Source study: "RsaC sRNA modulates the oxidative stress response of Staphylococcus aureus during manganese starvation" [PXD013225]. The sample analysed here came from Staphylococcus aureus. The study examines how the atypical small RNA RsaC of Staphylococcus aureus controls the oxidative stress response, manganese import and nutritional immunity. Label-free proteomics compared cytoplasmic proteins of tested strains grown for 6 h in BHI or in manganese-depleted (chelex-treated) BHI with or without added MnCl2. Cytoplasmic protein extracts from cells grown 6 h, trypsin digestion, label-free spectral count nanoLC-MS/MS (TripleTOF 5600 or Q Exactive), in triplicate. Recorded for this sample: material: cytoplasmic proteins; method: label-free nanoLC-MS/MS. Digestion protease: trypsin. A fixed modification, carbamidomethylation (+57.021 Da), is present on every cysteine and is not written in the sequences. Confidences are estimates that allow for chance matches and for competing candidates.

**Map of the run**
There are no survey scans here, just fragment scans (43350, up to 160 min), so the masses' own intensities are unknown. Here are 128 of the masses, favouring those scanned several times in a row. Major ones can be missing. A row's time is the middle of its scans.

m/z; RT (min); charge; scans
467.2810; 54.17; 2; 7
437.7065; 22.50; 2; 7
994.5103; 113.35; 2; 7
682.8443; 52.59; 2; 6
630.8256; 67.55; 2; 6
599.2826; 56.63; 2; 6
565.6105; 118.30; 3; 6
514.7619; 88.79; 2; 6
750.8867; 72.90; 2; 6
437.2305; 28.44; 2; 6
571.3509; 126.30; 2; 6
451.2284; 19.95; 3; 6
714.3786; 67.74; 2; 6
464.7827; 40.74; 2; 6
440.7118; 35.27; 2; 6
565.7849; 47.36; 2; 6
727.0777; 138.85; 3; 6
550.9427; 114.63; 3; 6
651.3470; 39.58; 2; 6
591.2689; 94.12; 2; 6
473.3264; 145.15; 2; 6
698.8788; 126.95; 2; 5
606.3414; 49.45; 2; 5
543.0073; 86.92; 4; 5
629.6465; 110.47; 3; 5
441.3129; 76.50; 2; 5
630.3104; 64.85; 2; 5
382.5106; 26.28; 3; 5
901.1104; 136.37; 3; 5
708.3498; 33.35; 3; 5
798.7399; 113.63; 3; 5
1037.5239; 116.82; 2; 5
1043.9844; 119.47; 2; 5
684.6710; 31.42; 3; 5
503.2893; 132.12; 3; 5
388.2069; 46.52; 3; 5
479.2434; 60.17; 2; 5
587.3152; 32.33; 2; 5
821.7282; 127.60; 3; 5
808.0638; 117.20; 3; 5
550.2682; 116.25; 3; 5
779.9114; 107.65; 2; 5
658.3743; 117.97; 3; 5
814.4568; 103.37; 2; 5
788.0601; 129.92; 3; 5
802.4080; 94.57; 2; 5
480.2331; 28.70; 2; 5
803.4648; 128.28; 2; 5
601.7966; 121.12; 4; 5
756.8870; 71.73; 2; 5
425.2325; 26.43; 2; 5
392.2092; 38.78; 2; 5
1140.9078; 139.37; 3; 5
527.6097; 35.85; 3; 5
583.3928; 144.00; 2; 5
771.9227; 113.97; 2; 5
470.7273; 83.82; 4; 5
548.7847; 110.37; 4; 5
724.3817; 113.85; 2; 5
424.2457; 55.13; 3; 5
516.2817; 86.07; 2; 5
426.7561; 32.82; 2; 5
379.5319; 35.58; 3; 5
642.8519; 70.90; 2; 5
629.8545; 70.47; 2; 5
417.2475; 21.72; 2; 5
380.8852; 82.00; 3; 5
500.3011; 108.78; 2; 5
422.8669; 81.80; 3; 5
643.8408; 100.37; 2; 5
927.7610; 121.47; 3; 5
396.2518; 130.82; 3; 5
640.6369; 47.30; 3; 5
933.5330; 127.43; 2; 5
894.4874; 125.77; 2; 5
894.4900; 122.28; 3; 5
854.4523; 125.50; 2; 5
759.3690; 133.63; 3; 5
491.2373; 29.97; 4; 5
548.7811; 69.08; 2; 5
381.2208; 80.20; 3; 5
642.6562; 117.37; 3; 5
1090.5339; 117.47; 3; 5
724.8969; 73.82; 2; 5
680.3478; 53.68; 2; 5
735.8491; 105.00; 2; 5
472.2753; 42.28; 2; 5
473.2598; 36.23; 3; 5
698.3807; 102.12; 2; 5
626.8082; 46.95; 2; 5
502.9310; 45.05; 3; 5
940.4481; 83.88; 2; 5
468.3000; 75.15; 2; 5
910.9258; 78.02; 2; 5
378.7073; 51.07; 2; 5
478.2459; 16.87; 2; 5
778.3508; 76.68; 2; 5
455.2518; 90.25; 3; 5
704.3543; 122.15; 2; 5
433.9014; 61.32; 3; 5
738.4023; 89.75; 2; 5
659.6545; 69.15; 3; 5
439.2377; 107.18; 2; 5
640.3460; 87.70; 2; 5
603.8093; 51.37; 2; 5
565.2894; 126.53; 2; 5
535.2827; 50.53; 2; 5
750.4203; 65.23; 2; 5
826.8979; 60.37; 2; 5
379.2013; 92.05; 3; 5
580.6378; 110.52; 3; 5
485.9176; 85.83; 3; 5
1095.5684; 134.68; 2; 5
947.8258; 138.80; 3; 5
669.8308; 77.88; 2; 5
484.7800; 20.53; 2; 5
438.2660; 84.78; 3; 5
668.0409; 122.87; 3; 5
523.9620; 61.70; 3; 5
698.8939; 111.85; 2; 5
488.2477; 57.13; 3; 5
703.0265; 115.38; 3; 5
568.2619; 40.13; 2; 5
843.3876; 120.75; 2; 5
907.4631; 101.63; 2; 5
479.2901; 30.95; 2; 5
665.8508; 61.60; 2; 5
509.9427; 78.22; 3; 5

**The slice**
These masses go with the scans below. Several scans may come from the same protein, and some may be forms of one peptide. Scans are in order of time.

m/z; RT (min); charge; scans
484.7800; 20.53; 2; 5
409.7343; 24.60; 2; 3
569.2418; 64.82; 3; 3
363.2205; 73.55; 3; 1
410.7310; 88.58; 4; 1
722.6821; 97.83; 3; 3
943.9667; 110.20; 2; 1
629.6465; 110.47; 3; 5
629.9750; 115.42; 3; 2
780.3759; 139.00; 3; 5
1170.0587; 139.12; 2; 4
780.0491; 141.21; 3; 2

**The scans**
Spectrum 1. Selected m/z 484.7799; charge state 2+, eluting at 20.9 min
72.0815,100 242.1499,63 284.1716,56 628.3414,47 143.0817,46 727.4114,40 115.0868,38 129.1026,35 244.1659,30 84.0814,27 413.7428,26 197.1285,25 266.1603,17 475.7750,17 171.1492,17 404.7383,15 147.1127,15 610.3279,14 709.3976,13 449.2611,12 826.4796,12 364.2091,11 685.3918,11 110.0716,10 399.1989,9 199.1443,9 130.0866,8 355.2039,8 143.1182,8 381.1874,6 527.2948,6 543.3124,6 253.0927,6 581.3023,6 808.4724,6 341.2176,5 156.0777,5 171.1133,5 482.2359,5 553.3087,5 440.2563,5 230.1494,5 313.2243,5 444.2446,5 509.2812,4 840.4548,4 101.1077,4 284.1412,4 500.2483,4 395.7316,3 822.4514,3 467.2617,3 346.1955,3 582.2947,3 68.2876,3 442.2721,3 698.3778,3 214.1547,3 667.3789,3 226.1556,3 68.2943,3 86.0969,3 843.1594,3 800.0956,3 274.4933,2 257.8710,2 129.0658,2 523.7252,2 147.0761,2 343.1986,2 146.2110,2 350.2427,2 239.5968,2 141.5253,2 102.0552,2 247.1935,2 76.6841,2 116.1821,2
Identified fragments: imm V (72.08), imm K-NH3 (84.08), imm K (101.11), imm H (110.07), a2 (115.09), y1-H2O (129.10), y1-NH3 (130.09), b2 (143.08), AV-CO internal (143.12), y1 (147.11), AV internal (171.11), VV-CO internal (171.15), VV internal (199.14), a3 (214.15), TK internal (230.15), b3 (242.15), DH internal (253.09), y2-H2O (266.16), y2 (284.17), a4 (313.22), b4 (341.22), b7++ (343.20), y6-H2O++ (355.20), y6++ (364.21), y3-H2O (381.19), y3 (399.20), y7-H2O++ (404.74), y7++ (413.74), y8-H2O++ (440.26), VTKD internal (444.24), y8++ (449.26), precursor-H2O++ (475.78), TKDH internal (482.24), y4-H2O (509.28), y4 (527.29), y5-H2O (610.33), y5 (628.34), b7-H2O (667.38), b7 (685.39), y6-H2O (709.40), y6 (727.41), y7-H2O (808.47), b8 (822.45), y7 (826.48)
Assignment: AAVVTKDHK - 0.99

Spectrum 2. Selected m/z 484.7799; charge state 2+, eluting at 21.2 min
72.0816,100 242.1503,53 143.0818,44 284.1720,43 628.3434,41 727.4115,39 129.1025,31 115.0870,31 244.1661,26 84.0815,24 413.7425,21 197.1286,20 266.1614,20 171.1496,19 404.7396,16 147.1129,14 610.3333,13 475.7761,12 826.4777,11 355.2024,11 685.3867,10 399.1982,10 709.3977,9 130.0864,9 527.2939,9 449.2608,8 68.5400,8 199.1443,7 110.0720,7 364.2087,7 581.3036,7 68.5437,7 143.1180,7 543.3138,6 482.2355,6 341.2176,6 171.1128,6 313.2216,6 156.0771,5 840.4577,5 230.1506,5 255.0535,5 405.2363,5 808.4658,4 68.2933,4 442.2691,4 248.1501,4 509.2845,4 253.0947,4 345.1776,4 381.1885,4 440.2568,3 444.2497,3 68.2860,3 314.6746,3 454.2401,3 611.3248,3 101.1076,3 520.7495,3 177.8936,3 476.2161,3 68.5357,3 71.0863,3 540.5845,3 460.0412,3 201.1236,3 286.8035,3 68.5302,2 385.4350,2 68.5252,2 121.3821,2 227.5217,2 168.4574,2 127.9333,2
Same precursor as scan 1 and at about the same time. Shared peaks include that scan's y3, y4, y5, y6, y6++, y7, y7++ and y8++.
Identified fragments: imm V (72.08), imm K-NH3 (84.08), imm K (101.11), imm H (110.07), a2 (115.09), y1-H2O (129.10), y1-NH3 (130.09), b2 (143.08), AV-CO internal (143.12), y1 (147.11), AV internal (171.11), VV-CO internal (171.15), VV internal (199.14), VT internal (201.12), TK internal (230.15), b3 (242.15), DH internal (253.09), y2-H2O (266.16), y2 (284.17), a4 (313.22), y5++ (314.67), b4 (341.22), TKD internal (345.18), y6-H2O++ (355.20), y6++ (364.21), y3-H2O (381.19), y3 (399.20), y7-H2O++ (404.74), y7++ (413.74), y8-H2O++ (440.26), b5 (442.27), y8++ (449.26), precursor-H2O++ (475.78), TKDH internal (482.24), y4-H2O (509.28), y4 (527.29), y5-H2O (610.33), y5 (628.34), b7 (685.39), y6-H2O (709.40), y6 (727.41), y7-H2O (808.47), y7 (826.48)
Assignment: AAVVTKDHK - 0.99

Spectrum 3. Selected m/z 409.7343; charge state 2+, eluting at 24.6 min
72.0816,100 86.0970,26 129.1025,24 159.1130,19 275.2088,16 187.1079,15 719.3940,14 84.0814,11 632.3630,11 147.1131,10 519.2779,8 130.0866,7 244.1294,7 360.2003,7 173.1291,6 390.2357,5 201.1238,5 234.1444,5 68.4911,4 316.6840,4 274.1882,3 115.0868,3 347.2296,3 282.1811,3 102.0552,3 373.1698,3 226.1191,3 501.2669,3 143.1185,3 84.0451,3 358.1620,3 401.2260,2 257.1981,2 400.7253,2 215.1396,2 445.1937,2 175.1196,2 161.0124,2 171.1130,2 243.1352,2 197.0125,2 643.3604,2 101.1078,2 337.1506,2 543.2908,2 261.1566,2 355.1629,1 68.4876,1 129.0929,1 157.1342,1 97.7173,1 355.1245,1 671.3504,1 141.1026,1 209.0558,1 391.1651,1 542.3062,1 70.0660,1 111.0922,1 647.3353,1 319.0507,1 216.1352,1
Identified fragments: imm V (72.08), imm E-H2O (84.05), imm K-NH3 (84.08), imm L/I (86.10), imm K (101.11), imm E (102.06), y1-H2O (129.10), y1-NH3 (130.09), y1 (147.11), a2 (159.11), SI-CO internal (173.13), b2 (187.11), SI internal (201.12), IE-CO internal (215.14), DK-CO internal (216.14), IE internal (243.14), DK internal (244.13), y2-H2O (257.20), y2 (275.21), b3-H2O (282.18), y5++ (316.68), EDK-H2O internal (355.16), IED internal (358.16), y6++ (360.20), EDK internal (373.17), y3 (390.24), precursor-H2O++ (400.73), precursor-NH3++ (401.23), SIED internal (445.19), y4-H2O (501.27), y4 (519.28), y5 (632.36), y6 (719.39)
Assignment: VSIEDKK - 0.99

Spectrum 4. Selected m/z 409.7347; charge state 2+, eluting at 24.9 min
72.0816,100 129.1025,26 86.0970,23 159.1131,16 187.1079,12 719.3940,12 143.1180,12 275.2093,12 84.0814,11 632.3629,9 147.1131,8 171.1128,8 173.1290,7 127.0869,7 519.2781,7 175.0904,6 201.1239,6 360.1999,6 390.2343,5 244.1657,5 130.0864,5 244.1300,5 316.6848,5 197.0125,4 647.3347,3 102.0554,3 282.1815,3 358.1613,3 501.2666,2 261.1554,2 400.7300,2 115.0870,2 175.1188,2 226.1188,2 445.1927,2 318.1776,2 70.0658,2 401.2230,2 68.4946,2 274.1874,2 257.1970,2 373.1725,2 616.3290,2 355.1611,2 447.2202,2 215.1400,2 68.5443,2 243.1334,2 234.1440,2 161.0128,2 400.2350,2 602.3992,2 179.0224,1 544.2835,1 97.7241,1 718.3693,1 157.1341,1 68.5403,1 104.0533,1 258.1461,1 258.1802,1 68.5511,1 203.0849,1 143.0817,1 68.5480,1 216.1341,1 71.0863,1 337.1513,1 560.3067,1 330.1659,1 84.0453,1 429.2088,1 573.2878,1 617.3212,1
Same precursor as scan 3 and at about the same time. Recurring here: scan 3's y1, y2, y3, y4, y5, y5++, y6 and y6++.
Identified fragments: imm V (72.08), imm E-H2O (84.05), imm K-NH3 (84.08), imm L/I (86.10), imm E (102.06), y1-H2O (129.10), y1-NH3 (130.09), y1 (147.11), a2 (159.11), SI-CO internal (173.13), b2 (187.11), SI internal (201.12), IE-CO internal (215.14), DK-CO internal (216.13), IE internal (243.13), DK internal (244.13), y2-H2O (257.20), y2-NH3 (258.18), y2 (275.21), b3-H2O (282.18), y5++ (316.68), SIE internal (330.17), EDK-H2O internal (355.16), IED internal (358.16), y6++ (360.20), EDK internal (373.17), y3 (390.23), precursor-H2O++ (400.73), precursor-NH3++ (401.22), SIED internal (445.19), y4-H2O (501.27), y4 (519.28), y5 (632.36), y6 (719.39)
Assignment: VSIEDKK - 0.99

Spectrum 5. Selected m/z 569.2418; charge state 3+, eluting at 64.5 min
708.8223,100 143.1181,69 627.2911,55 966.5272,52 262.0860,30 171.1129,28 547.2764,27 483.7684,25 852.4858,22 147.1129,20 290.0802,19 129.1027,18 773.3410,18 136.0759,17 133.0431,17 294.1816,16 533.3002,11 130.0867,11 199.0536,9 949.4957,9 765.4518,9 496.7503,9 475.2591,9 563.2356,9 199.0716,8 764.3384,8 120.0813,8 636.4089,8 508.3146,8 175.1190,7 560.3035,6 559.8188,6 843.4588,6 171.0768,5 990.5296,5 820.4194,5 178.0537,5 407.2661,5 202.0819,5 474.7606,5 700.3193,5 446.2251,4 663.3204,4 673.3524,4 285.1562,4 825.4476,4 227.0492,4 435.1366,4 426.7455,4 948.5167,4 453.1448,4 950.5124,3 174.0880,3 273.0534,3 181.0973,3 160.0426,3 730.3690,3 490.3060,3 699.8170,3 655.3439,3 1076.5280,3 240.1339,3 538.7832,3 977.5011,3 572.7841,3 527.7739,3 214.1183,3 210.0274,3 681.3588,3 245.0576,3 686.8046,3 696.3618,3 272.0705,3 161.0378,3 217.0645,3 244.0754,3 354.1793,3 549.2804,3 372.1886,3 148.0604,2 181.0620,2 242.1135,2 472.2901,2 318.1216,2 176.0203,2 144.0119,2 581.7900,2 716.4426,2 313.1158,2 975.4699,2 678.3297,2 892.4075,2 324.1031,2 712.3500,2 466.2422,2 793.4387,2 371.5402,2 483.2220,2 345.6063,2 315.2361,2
Identified fragments: a1 (133.04), imm Y (136.08), y1 (175.12), a2 (262.09), b2-H2O (272.07), b2 (290.08), y2-NH3 (318.12), b3-H2O (435.14), y7++ (446.23), b3 (453.14), y8++ (496.75), y9++ (547.28), y4 (549.28), precursor-H2O+++ (563.24), y10++ (627.29), y5 (678.33), y11-H2O++ (699.82), y11-H2O++ M+1 (700.32), y11++ (708.82), y12-H2O++ (764.34), y12++ (773.34), y8-NH3 (975.47), y9-NH3 (1076.53)
Assignment: CEYCTTGRETLCR - 0.99
Apparently also in the isolation window: AVNSEKTLFK, charge 2, m/z 568.82; its peaks: y1 (147.11), b2 (171.11), b3 (285.16), y2 (294.18), b4 (372.19), y3 (407.27), y4 (508.31), y5 (636.41), b7 (730.37), y6 (765.45), b8 (843.46), y7 (852.49), y8 (966.53), b9 (990.53)

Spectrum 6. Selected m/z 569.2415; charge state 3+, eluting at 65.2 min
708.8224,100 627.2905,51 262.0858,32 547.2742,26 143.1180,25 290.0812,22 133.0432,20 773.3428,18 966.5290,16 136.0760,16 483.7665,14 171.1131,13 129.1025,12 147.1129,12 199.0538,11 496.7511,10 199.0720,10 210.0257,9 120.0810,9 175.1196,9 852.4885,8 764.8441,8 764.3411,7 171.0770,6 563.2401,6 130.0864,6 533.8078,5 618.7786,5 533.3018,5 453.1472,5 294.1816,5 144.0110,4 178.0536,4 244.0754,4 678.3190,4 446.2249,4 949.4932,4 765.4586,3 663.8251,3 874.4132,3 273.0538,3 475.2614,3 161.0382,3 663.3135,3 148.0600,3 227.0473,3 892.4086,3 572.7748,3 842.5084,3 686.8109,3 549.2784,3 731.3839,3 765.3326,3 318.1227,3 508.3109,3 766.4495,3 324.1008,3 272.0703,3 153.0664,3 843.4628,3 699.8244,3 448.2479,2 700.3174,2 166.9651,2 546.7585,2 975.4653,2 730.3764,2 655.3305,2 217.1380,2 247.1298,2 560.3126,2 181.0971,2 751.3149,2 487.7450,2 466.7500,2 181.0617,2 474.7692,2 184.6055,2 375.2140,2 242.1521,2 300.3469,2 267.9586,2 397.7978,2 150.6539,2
The same precursor as scan 5. Recurring here: that scan's y4, y5, y7++, y8++, y9++, y10++, y11++ and y12++.
Identified fragments: a1 (133.04), imm Y (136.08), y1 (175.12), a2 (262.09), b2-H2O (272.07), b2 (290.08), y2-NH3 (318.12), YC internal (324.10), y7++ (446.22), b3 (453.15), y8-H2O++ (487.75), y8++ (496.75), y9++ (547.27), y4 (549.28), precursor-H2O+++ (563.24), y10-NH3++ (618.78), y10++ (627.29), y5 (678.32), y11-H2O++ (699.82), y11-NH3++ (700.32), y11++ (708.82), y12-H2O++ (764.34), y12-H2O++ M+1 (764.84), y12++ (773.34), y7-NH3 (874.41), y8-NH3 (975.47)
Assignment: CEYCTTGRETLCR - 0.99

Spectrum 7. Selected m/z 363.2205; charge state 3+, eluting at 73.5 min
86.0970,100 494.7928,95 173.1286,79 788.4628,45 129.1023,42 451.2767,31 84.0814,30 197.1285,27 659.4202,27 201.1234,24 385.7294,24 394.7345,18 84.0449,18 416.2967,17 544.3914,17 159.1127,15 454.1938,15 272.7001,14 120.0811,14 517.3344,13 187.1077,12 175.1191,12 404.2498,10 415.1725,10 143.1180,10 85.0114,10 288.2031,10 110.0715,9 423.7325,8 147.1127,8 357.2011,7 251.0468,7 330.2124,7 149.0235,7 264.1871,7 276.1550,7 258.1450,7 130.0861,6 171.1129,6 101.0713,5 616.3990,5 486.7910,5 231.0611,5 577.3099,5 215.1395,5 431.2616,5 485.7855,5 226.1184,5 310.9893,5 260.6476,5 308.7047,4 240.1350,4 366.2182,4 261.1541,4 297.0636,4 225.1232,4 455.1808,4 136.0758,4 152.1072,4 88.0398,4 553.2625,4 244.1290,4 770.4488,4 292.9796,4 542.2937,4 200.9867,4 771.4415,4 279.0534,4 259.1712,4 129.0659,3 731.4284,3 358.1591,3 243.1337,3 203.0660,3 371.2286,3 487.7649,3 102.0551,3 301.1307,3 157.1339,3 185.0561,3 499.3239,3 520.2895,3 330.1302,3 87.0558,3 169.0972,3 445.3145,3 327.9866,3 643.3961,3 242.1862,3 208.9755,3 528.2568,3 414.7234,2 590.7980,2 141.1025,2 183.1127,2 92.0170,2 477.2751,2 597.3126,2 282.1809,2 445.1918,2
Against scan 4, the neutral mass is about 269.18 Da heavier. The peaks in common include that scan's b2. Moved by the same mass, divided by the ion's charge: scan 4's y1 to 416.30 (y3 here), y2 to 544.39 (y4 here), y3 to 659.42 (y5 here), y4 to 788.46 (y6 here), y5++ to 451.28 (y7++ here).
Identified fragments: imm E-H2O (84.04), imm K-NH3 (84.08), imm L/I (86.10), imm D (88.04), imm E (102.06), a2 (159.11), b2-H2O (169.10), SI-CO internal (173.13), y1 (175.12), SI-H2O internal (183.11), b2 (187.11), SI internal (201.12), IE-CO internal (215.14), IE-H2O internal (225.12), KL internal (242.19), IE internal (243.13), DK internal (244.13), y4-NH3++ (264.19), y4++ (272.70), b3-H2O (282.18), y2 (288.20), y5++ (330.21), IED internal (358.16), y6-H2O++ (385.73), y6++ (394.73), y3 (416.30), SIED internal (445.19), y7++ (451.28), y8-H2O++ (485.79), y8++ (494.79), y4 (544.39), y5 (659.42), y6-H2O (770.45), y6-NH3 (771.44), y6 (788.46)
Assignment: VSIEDKKLR - 0.99

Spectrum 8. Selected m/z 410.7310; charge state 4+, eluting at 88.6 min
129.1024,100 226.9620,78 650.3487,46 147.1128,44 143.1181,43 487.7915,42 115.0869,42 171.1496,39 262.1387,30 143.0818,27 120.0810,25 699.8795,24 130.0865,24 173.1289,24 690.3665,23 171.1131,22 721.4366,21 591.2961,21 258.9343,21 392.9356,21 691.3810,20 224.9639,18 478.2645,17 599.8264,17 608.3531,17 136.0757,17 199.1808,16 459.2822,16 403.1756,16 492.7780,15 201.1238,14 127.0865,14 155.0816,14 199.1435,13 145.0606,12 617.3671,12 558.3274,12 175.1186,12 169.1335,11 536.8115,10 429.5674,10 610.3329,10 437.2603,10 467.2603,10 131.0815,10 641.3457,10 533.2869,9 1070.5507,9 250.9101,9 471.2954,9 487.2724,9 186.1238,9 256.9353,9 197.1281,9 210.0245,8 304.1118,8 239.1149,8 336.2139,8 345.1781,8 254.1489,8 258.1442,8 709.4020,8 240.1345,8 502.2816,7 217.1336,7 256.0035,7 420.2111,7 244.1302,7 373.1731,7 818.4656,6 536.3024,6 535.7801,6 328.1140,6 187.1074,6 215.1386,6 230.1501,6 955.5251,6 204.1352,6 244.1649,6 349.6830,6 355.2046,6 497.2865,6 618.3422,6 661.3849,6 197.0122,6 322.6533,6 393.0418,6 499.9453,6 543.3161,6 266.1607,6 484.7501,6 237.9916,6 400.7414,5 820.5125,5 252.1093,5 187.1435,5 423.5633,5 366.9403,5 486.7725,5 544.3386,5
Compared with scan 1, this peptide measures about 671.35 Da heavier. Recurring here: that scan's b2 and y1. Shifted by that mass, divided by the ion's charge: that scan's y2 to 955.53 (y8 here), y3 to 1070.55 (y9 here), y6++ to 699.88 (y12++ here).
Identified fragments: a2 (115.09), y1-H2O (129.10), y1-NH3 (130.09), b2 (143.08), y1 (147.11), y2-H2O (244.13), y2 (262.14), TKD internal (345.18), y3-H2O (373.17), b9-NH3++ (467.26), y8++ (478.26), y13+++ (499.95), y9++ (535.78), y5 (591.30), y10++ (599.83), y11-H2O++ (641.35), y11++ (650.35), y6 (690.37), y12-NH3++ (691.38), y12++ (699.88), y7 (818.47), y8 (955.53), y9 (1070.55)
Assignment: AAVVTKDHKVSIEDK - 0.99

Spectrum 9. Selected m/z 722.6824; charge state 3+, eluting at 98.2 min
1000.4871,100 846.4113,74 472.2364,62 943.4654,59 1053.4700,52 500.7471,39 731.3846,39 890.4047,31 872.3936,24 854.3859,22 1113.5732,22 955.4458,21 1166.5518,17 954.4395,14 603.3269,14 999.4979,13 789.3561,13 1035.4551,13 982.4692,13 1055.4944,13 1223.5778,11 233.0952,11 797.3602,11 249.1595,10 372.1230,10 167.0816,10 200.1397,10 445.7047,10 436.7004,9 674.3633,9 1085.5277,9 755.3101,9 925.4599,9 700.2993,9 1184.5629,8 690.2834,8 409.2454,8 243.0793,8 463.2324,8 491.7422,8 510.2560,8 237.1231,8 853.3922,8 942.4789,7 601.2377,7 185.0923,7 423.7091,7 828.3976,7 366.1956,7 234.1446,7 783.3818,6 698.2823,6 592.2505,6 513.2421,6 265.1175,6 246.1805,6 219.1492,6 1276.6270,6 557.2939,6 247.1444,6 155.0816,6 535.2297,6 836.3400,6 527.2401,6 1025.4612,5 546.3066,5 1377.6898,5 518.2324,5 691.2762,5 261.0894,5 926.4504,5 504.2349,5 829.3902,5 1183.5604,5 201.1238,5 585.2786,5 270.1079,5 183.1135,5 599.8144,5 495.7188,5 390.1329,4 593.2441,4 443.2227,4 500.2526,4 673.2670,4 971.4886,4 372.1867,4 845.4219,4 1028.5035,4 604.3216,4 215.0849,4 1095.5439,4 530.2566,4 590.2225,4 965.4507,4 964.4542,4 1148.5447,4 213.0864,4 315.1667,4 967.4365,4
Identified fragments: none made
Assignment: not identified

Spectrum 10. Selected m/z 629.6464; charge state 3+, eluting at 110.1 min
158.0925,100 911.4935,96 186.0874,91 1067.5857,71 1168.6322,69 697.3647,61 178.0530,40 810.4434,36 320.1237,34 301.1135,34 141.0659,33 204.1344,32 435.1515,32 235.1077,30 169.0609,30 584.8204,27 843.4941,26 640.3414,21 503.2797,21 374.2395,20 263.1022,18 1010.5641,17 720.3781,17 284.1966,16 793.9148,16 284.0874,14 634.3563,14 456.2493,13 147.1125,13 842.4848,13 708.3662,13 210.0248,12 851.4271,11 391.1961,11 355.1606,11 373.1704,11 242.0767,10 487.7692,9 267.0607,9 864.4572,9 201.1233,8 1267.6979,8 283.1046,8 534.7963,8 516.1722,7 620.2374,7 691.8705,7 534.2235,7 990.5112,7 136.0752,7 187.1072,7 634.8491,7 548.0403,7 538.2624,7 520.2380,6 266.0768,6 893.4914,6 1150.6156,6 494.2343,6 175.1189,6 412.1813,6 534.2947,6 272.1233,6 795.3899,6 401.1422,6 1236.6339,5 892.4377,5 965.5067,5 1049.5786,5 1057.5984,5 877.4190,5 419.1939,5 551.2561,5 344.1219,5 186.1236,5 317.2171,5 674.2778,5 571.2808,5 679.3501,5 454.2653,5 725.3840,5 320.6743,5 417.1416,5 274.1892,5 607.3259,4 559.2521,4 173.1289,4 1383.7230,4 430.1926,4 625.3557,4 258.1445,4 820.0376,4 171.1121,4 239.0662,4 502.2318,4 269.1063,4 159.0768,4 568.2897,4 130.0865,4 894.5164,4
Identified fragments: y1-NH3 (130.09), TG-H2O internal (141.07), y1 (147.11), a2 (158.09), TG internal (159.08), b2-NH3 (169.06), LG internal (171.11), VT-CO internal (173.13), b2 (186.09), y2-H2O (186.12), y2-NH3 (187.11), VT internal (201.12), y2 (204.13), DF-CO internal (235.11), VTG internal (258.14), DF internal (263.10), GDV internal (272.12), b3-H2O (283.10), b3-NH3 (284.09), b3 (301.11), y3 (317.22), DFG internal (320.12), y6++ (320.67), GDVT internal (373.17), y4 (374.24), FGDV internal (419.19), DFGD internal (435.15), y9++ (456.25), y5 (503.28), y11++ (534.29), y11++ M+1 (534.80), y12++ (584.82), b6 (620.24), y13-H2O++ (625.36), y13++ (634.36), y6 (640.34), y7-H2O (679.35), y14++ (691.87), y7 (697.36), y15++ (720.38), y16++ (793.91), y8 (810.44), y17++ (851.43), y9-H2O (893.49), y9 (911.49), y10 (1010.56), y11-H2O (1049.58), y11 (1067.59), y12-H2O (1150.62), y12 (1168.63), y13 (1267.70)
Assignment: NADFGDVTGVTLGHEGIGK - 0.99

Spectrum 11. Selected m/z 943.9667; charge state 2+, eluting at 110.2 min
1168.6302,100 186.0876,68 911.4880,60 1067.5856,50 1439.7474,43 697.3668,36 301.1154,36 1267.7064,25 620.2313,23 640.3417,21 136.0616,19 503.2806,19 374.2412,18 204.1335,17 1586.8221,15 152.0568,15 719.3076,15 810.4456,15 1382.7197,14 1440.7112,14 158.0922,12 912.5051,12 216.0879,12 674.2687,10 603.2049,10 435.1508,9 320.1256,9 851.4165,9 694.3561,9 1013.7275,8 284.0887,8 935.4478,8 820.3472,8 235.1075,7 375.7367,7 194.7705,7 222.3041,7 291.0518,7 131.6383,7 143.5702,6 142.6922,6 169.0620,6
The same neutral mass as scan 10, at another charge and at about the same time. Recurring here: that scan's y6, y7, y8, y9, y11, y12, y13 and y17++.
Identified fragments: a2 (158.09), b2-NH3 (169.06), b2 (186.09), y2 (204.13), b3-NH3 (284.09), b3 (301.12), DFG internal (320.13), y4 (374.24), DFGD internal (435.15), y5 (503.28), b6-NH3 (603.20), b6 (620.23), y6 (640.34), y7 (697.37), b7 (719.31), y8 (810.45), b8 (820.35), y17++ (851.42), y9 (911.49), precursor-NH3++ (935.45), y11 (1067.59), y12 (1168.63), y13 (1267.71), y14 (1382.72), y15 (1439.75), y16 (1586.82)
Assignment: NADFGDVTGVTLGHEGIGK - 0.99

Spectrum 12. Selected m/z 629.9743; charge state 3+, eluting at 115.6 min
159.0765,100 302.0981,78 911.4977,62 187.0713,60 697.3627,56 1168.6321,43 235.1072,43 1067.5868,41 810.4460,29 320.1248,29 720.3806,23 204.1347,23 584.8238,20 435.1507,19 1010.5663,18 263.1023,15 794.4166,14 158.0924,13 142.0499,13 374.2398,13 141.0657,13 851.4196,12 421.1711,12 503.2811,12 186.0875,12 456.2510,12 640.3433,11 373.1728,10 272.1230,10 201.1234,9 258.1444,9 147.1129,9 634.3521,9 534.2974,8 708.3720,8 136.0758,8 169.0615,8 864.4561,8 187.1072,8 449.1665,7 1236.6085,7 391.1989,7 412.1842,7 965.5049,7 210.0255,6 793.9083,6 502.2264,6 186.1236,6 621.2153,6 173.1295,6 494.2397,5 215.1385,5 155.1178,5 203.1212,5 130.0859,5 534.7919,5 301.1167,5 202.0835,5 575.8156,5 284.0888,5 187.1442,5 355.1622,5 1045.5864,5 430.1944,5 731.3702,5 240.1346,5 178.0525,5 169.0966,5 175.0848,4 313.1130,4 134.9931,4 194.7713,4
Against scan 11, the neutral mass is about 0.98 Da heavier. Shared peaks include that scan's y5, y6, y7, y8, y9, y11, y12 and y17++. Shifted by that mass: scan 11's b2 to 187.07, b3 to 302.10, b6 to 621.22.
Identified fragments: y1-NH3 (130.09), y1 (147.11), a2 (159.08), b2-H2O (169.06), VT-CO internal (173.13), y2-H2O (186.12), b2 (187.07), y2-NH3 (187.11), TL-CO internal (187.14), VT internal (201.12), y2 (204.13), TL internal (215.14), DF-CO internal (235.11), VTG-H2O internal (240.13), VTG internal (258.14), DF internal (263.10), GDV internal (272.12), b3-H2O (284.09), b3 (302.10), DFG internal (320.12), GDVT internal (373.17), y4 (374.24), a4 (421.17), DFGD internal (435.15), b4 (449.17), y9++ (456.25), y5 (503.28), y11++ (534.30), y12-H2O++ (575.82), y12++ (584.82), b6 (621.22), y13++ (634.35), y6 (640.34), y7 (697.36), y15++ (720.38), y16++ (793.91), y8 (810.45), y17++ (851.42), y9 (911.50), y10 (1010.57), y11 (1067.59), y12 (1168.63)
Assignment: N[+0.9840]ADFGDVTGVTLGHEGIGK - 0.95

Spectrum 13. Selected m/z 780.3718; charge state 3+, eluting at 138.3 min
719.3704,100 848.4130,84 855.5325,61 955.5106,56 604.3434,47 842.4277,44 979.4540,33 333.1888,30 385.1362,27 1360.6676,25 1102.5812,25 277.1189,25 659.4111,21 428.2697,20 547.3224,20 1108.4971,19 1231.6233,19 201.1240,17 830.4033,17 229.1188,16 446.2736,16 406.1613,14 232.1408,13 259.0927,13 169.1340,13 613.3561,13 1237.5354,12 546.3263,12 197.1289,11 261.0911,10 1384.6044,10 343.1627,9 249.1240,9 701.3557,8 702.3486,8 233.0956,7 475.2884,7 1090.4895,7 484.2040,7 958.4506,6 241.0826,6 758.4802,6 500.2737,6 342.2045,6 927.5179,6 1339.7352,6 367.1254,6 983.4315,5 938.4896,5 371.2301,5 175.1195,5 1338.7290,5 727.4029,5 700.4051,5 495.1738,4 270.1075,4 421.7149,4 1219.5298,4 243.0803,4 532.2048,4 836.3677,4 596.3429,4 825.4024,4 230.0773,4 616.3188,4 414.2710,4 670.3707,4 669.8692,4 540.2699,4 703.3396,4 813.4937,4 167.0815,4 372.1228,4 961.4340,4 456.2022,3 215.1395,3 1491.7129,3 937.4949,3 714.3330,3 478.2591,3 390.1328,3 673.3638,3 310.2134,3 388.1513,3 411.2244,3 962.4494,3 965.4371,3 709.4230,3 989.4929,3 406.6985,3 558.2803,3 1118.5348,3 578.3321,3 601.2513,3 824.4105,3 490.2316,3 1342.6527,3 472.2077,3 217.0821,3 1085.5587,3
Identified fragments: y1 (175.12), TI-H2O internal (197.13), DI-CO internal (201.12), TI internal (215.14), DI internal (229.12), ND internal (230.08), y2 (232.14), EM-CO internal (233.10), EE-H2O internal (241.08), EM-H2O internal (243.08), FE-CO internal (249.12), EE internal (259.09), EM internal (261.09), FE internal (277.12), y3 (333.19), IND internal (343.16), b3 (371.23), EEM-H2O internal (372.12), FEE-H2O internal (388.15), EEM internal (390.13), FEE internal (406.16), b7++ (421.71), y4 (446.27), EIND internal (472.21), b8++ (478.26), y9++ (490.23), b4 (500.27), y5 (547.32), y6 (604.34), b5 (613.36), b10++ (616.32), y7-H2O (701.36), y7-NH3 (702.35), y7 (719.37), b6 (727.40), b7-H2O (824.41), b7-NH3 (825.40), y8-H2O (830.40), b7 (842.43), y8 (848.41), a8 (927.52), b8-H2O (937.49), b8-NH3 (938.49), b8 (955.51), y9 (979.45), b9-NH3 (1085.56), y10-H2O (1090.49), b9 (1102.58), y10 (1108.50), y11-H2O (1219.53), b10 (1231.62), y11 (1237.54), b11-H2O (1342.65), b11 (1360.67), y12 (1384.60), b12 (1491.71)
Assignment: KLEEINDIFEEMEN[+0.9840]GTITGR - 0.99

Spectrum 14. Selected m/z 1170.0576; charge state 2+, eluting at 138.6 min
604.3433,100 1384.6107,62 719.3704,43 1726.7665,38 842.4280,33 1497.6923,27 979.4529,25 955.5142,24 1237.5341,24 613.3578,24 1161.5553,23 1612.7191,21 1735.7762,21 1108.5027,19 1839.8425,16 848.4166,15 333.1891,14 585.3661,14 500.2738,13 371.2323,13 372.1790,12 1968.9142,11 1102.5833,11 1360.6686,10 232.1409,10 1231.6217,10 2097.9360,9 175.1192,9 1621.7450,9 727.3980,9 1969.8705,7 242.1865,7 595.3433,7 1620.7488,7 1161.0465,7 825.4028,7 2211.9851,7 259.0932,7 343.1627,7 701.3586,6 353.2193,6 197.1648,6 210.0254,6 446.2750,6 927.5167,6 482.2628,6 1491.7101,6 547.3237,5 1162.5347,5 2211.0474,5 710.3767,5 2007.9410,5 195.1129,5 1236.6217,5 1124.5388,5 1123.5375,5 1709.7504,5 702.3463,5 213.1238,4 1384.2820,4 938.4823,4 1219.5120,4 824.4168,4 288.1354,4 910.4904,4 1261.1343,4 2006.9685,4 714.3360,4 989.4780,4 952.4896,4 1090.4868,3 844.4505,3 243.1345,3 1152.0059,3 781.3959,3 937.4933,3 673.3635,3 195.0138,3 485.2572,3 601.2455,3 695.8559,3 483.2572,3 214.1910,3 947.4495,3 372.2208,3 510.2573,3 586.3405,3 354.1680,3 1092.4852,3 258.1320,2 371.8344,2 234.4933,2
Same neutral mass as scan 13, in a different charge state and at about the same time. Recurring here: that scan's y5, y6, y7, y8, y9, y10, y11 and y12.
Identified fragments: y1 (175.12), a2 (214.19), y2 (232.14), b2 (242.19), LE internal (243.13), EE internal (259.09), y3 (333.19), IND internal (343.16), b3-H2O (353.22), LEE-H2O internal (354.17), b3 (371.23), LEE internal (372.18), y4 (446.28), b4-H2O (482.26), b4 (500.27), y5 (547.32), a5 (585.37), b5-H2O (595.34), y6 (604.34), b5 (613.36), y7-H2O (701.36), y7-NH3 (702.35), b6-NH3 (710.38), y7 (719.37), b6 (727.40), b7-H2O (824.42), b7-NH3 (825.40), b7 (842.43), y8 (848.42), a8 (927.52), b8-H2O (937.49), b8-NH3 (938.48), b8 (955.51), y9 (979.45), y10-H2O (1090.49), b9 (1102.58), y10 (1108.50), precursor-H2O++ (1161.05), precursor-NH3++ (1161.56), b10 (1231.62), y11 (1237.53), b11 (1360.67), y12 (1384.61), b12 (1491.71), y13 (1497.69), y14 (1612.72), b13 (1620.75), b13 M+1 (1621.75), y15-NH3 (1709.75), y15 (1726.77), b14 (1735.78), y16 (1839.84), y18 (2097.94)
Assignment: KLEEINDIFEEMEN[+0.9840]GTITGR - 0.99

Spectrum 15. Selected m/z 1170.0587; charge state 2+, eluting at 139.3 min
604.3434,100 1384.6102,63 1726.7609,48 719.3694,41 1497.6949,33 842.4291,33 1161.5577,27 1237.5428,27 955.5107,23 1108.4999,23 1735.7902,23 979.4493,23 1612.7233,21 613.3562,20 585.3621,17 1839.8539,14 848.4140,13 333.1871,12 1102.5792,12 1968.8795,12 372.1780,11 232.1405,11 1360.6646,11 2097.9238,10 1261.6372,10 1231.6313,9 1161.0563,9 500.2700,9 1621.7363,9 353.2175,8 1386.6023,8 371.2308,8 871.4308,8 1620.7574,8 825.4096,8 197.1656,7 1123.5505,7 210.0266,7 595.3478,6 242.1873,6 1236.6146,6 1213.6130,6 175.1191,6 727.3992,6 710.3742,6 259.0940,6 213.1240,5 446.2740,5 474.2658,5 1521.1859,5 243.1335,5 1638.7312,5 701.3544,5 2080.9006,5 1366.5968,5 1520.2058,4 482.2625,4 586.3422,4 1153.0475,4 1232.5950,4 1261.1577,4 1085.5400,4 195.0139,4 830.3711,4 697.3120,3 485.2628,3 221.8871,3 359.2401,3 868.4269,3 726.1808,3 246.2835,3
Same precursor as scan 14. The peaks in common include that scan's y10, y11, y12, y13, y14, y15, y16 and y18.
Identified fragments: y1 (175.12), y2 (232.14), b2 (242.19), LE internal (243.13), EE internal (259.09), y3 (333.19), b3-H2O (353.22), b3 (371.23), LEE internal (372.18), y4 (446.27), b4-H2O (482.26), LEEI internal (485.26), b4 (500.27), a5 (585.36), y6-H2O (586.34), b5-H2O (595.35), y6 (604.34), b5 (613.36), y7-H2O (701.35), b6-NH3 (710.37), y7 (719.37), b6 (727.40), b7-NH3 (825.41), b7 (842.43), y8 (848.41), b8 (955.51), y9 (979.45), b9-NH3 (1085.54), b9 (1102.58), y10 (1108.50), precursor-H2O++ (1161.06), precursor-NH3++ (1161.56), b10-H2O (1213.61), b10 (1231.63), y11 (1237.54), b11 (1360.66), y12-H2O (1366.60), y12 (1384.61), y13 (1497.69), y14 (1612.72), b13 (1620.76), y15 (1726.76), b14 (1735.79), y16 (1839.85), y17 (1968.88), y18-NH3 (2080.90), y18 (2097.92)
Assignment: KLEEINDIFEEMEN[+0.9840]GTITGR - 0.99

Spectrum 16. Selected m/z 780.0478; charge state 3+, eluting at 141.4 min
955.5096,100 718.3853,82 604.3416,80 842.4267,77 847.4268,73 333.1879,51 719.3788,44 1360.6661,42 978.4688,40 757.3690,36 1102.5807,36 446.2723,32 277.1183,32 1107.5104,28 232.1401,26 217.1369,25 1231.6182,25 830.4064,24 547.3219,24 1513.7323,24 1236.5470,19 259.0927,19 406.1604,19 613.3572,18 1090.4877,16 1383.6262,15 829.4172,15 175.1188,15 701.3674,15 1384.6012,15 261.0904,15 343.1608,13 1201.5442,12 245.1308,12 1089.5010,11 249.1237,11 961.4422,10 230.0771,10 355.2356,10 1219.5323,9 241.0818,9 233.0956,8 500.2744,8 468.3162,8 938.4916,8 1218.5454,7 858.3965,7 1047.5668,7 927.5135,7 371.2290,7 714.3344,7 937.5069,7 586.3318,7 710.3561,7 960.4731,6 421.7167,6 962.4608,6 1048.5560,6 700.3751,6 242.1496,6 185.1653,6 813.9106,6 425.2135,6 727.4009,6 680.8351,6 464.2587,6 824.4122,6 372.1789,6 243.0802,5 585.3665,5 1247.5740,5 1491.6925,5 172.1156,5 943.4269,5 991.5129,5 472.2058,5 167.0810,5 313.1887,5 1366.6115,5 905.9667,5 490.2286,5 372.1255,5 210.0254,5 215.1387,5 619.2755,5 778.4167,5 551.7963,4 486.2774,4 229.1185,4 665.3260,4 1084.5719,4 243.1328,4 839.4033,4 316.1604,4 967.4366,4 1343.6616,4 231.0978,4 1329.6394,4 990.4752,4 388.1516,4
Relative to scan 13, this peptide measures about 0.97 Da lighter. Shared peaks include that scan's b11, b12, y1, y2, y3, y4, y5 and y6. Moved by the same mass: that scan's y7 to 718.39, y8 to 847.43, y9 to 978.47, y10 to 1107.51, y11 to 1236.55.
Identified fragments: y1 (175.12), TI internal (215.14), DI internal (229.12), ND internal (230.08), EE-CO internal (231.10), y2 (232.14), EM-CO internal (233.10), EE-H2O internal (241.08), EM-H2O internal (243.08), LE internal (243.13), FE-CO internal (249.12), EE internal (259.09), EM internal (261.09), FE internal (277.12), y3-NH3 (316.16), y3 (333.19), IND internal (343.16), b3 (371.23), LEE internal (372.18), FEE-H2O internal (388.15), FEE internal (406.16), b7++ (421.72), y4 (446.27), EIND internal (472.21), NDIF internal (490.23), b4 (500.27), y5 (547.32), b9++ (551.80), y6-H2O (586.33), y6 (604.34), b5 (613.36), b11++ (680.84), y7-H2O (700.38), y7 (718.39), b6 (727.40), b7-H2O (824.41), y8-H2O (829.42), y8-NH3 (830.41), b7 (842.43), y8 (847.43), a8 (927.51), b8-H2O (937.51), b8-NH3 (938.49), b8 (955.51), y9-NH3 (961.44), y9 (978.47), b9-H2O (1084.57), y10-H2O (1089.50), y10-NH3 (1090.49), b9 (1102.58), y10 (1107.51), y11-H2O (1218.55), y11-NH3 (1219.53), b10 (1231.62), y11 (1236.55), b11 (1360.67), y12 (1383.63), b12 (1491.69)
Assignment: KLEEINDIFEEMENGTITGR - 0.99

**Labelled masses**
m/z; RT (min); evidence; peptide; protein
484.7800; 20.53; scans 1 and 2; AAVVTKDHK; adh
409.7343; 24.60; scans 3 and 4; VSIEDKK; adh
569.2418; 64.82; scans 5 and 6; CEYCTTGRETLCR; adh
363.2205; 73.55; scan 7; VSIEDKKLR; adh
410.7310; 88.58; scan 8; AAVVTKDHKVSIEDK; adh
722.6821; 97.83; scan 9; unlabelled; -
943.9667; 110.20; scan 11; NADFGDVTGVTLGHEGIGK; adh
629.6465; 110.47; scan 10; NADFGDVTGVTLGHEGIGK; adh
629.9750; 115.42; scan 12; N[+0.9840]ADFGDVTGVTLGHEGIGK; adh
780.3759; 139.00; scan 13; KLEEINDIFEEMEN[+0.9840]GTITGR; a variant or close relative of adh
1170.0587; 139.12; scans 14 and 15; KLEEINDIFEEMEN[+0.9840]GTITGR; a variant or close relative of adh
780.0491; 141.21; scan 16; KLEEINDIFEEMENGTITGR; a variant or close relative of adh

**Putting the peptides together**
- Scans 1, 2, 3, 4, 5, 6, 7, 8, 10, 11, 12, 13, 14, 15 and 16: 7 peptides of Alcohol dehydrogenase (adh, Q99W07) or of its close relatives.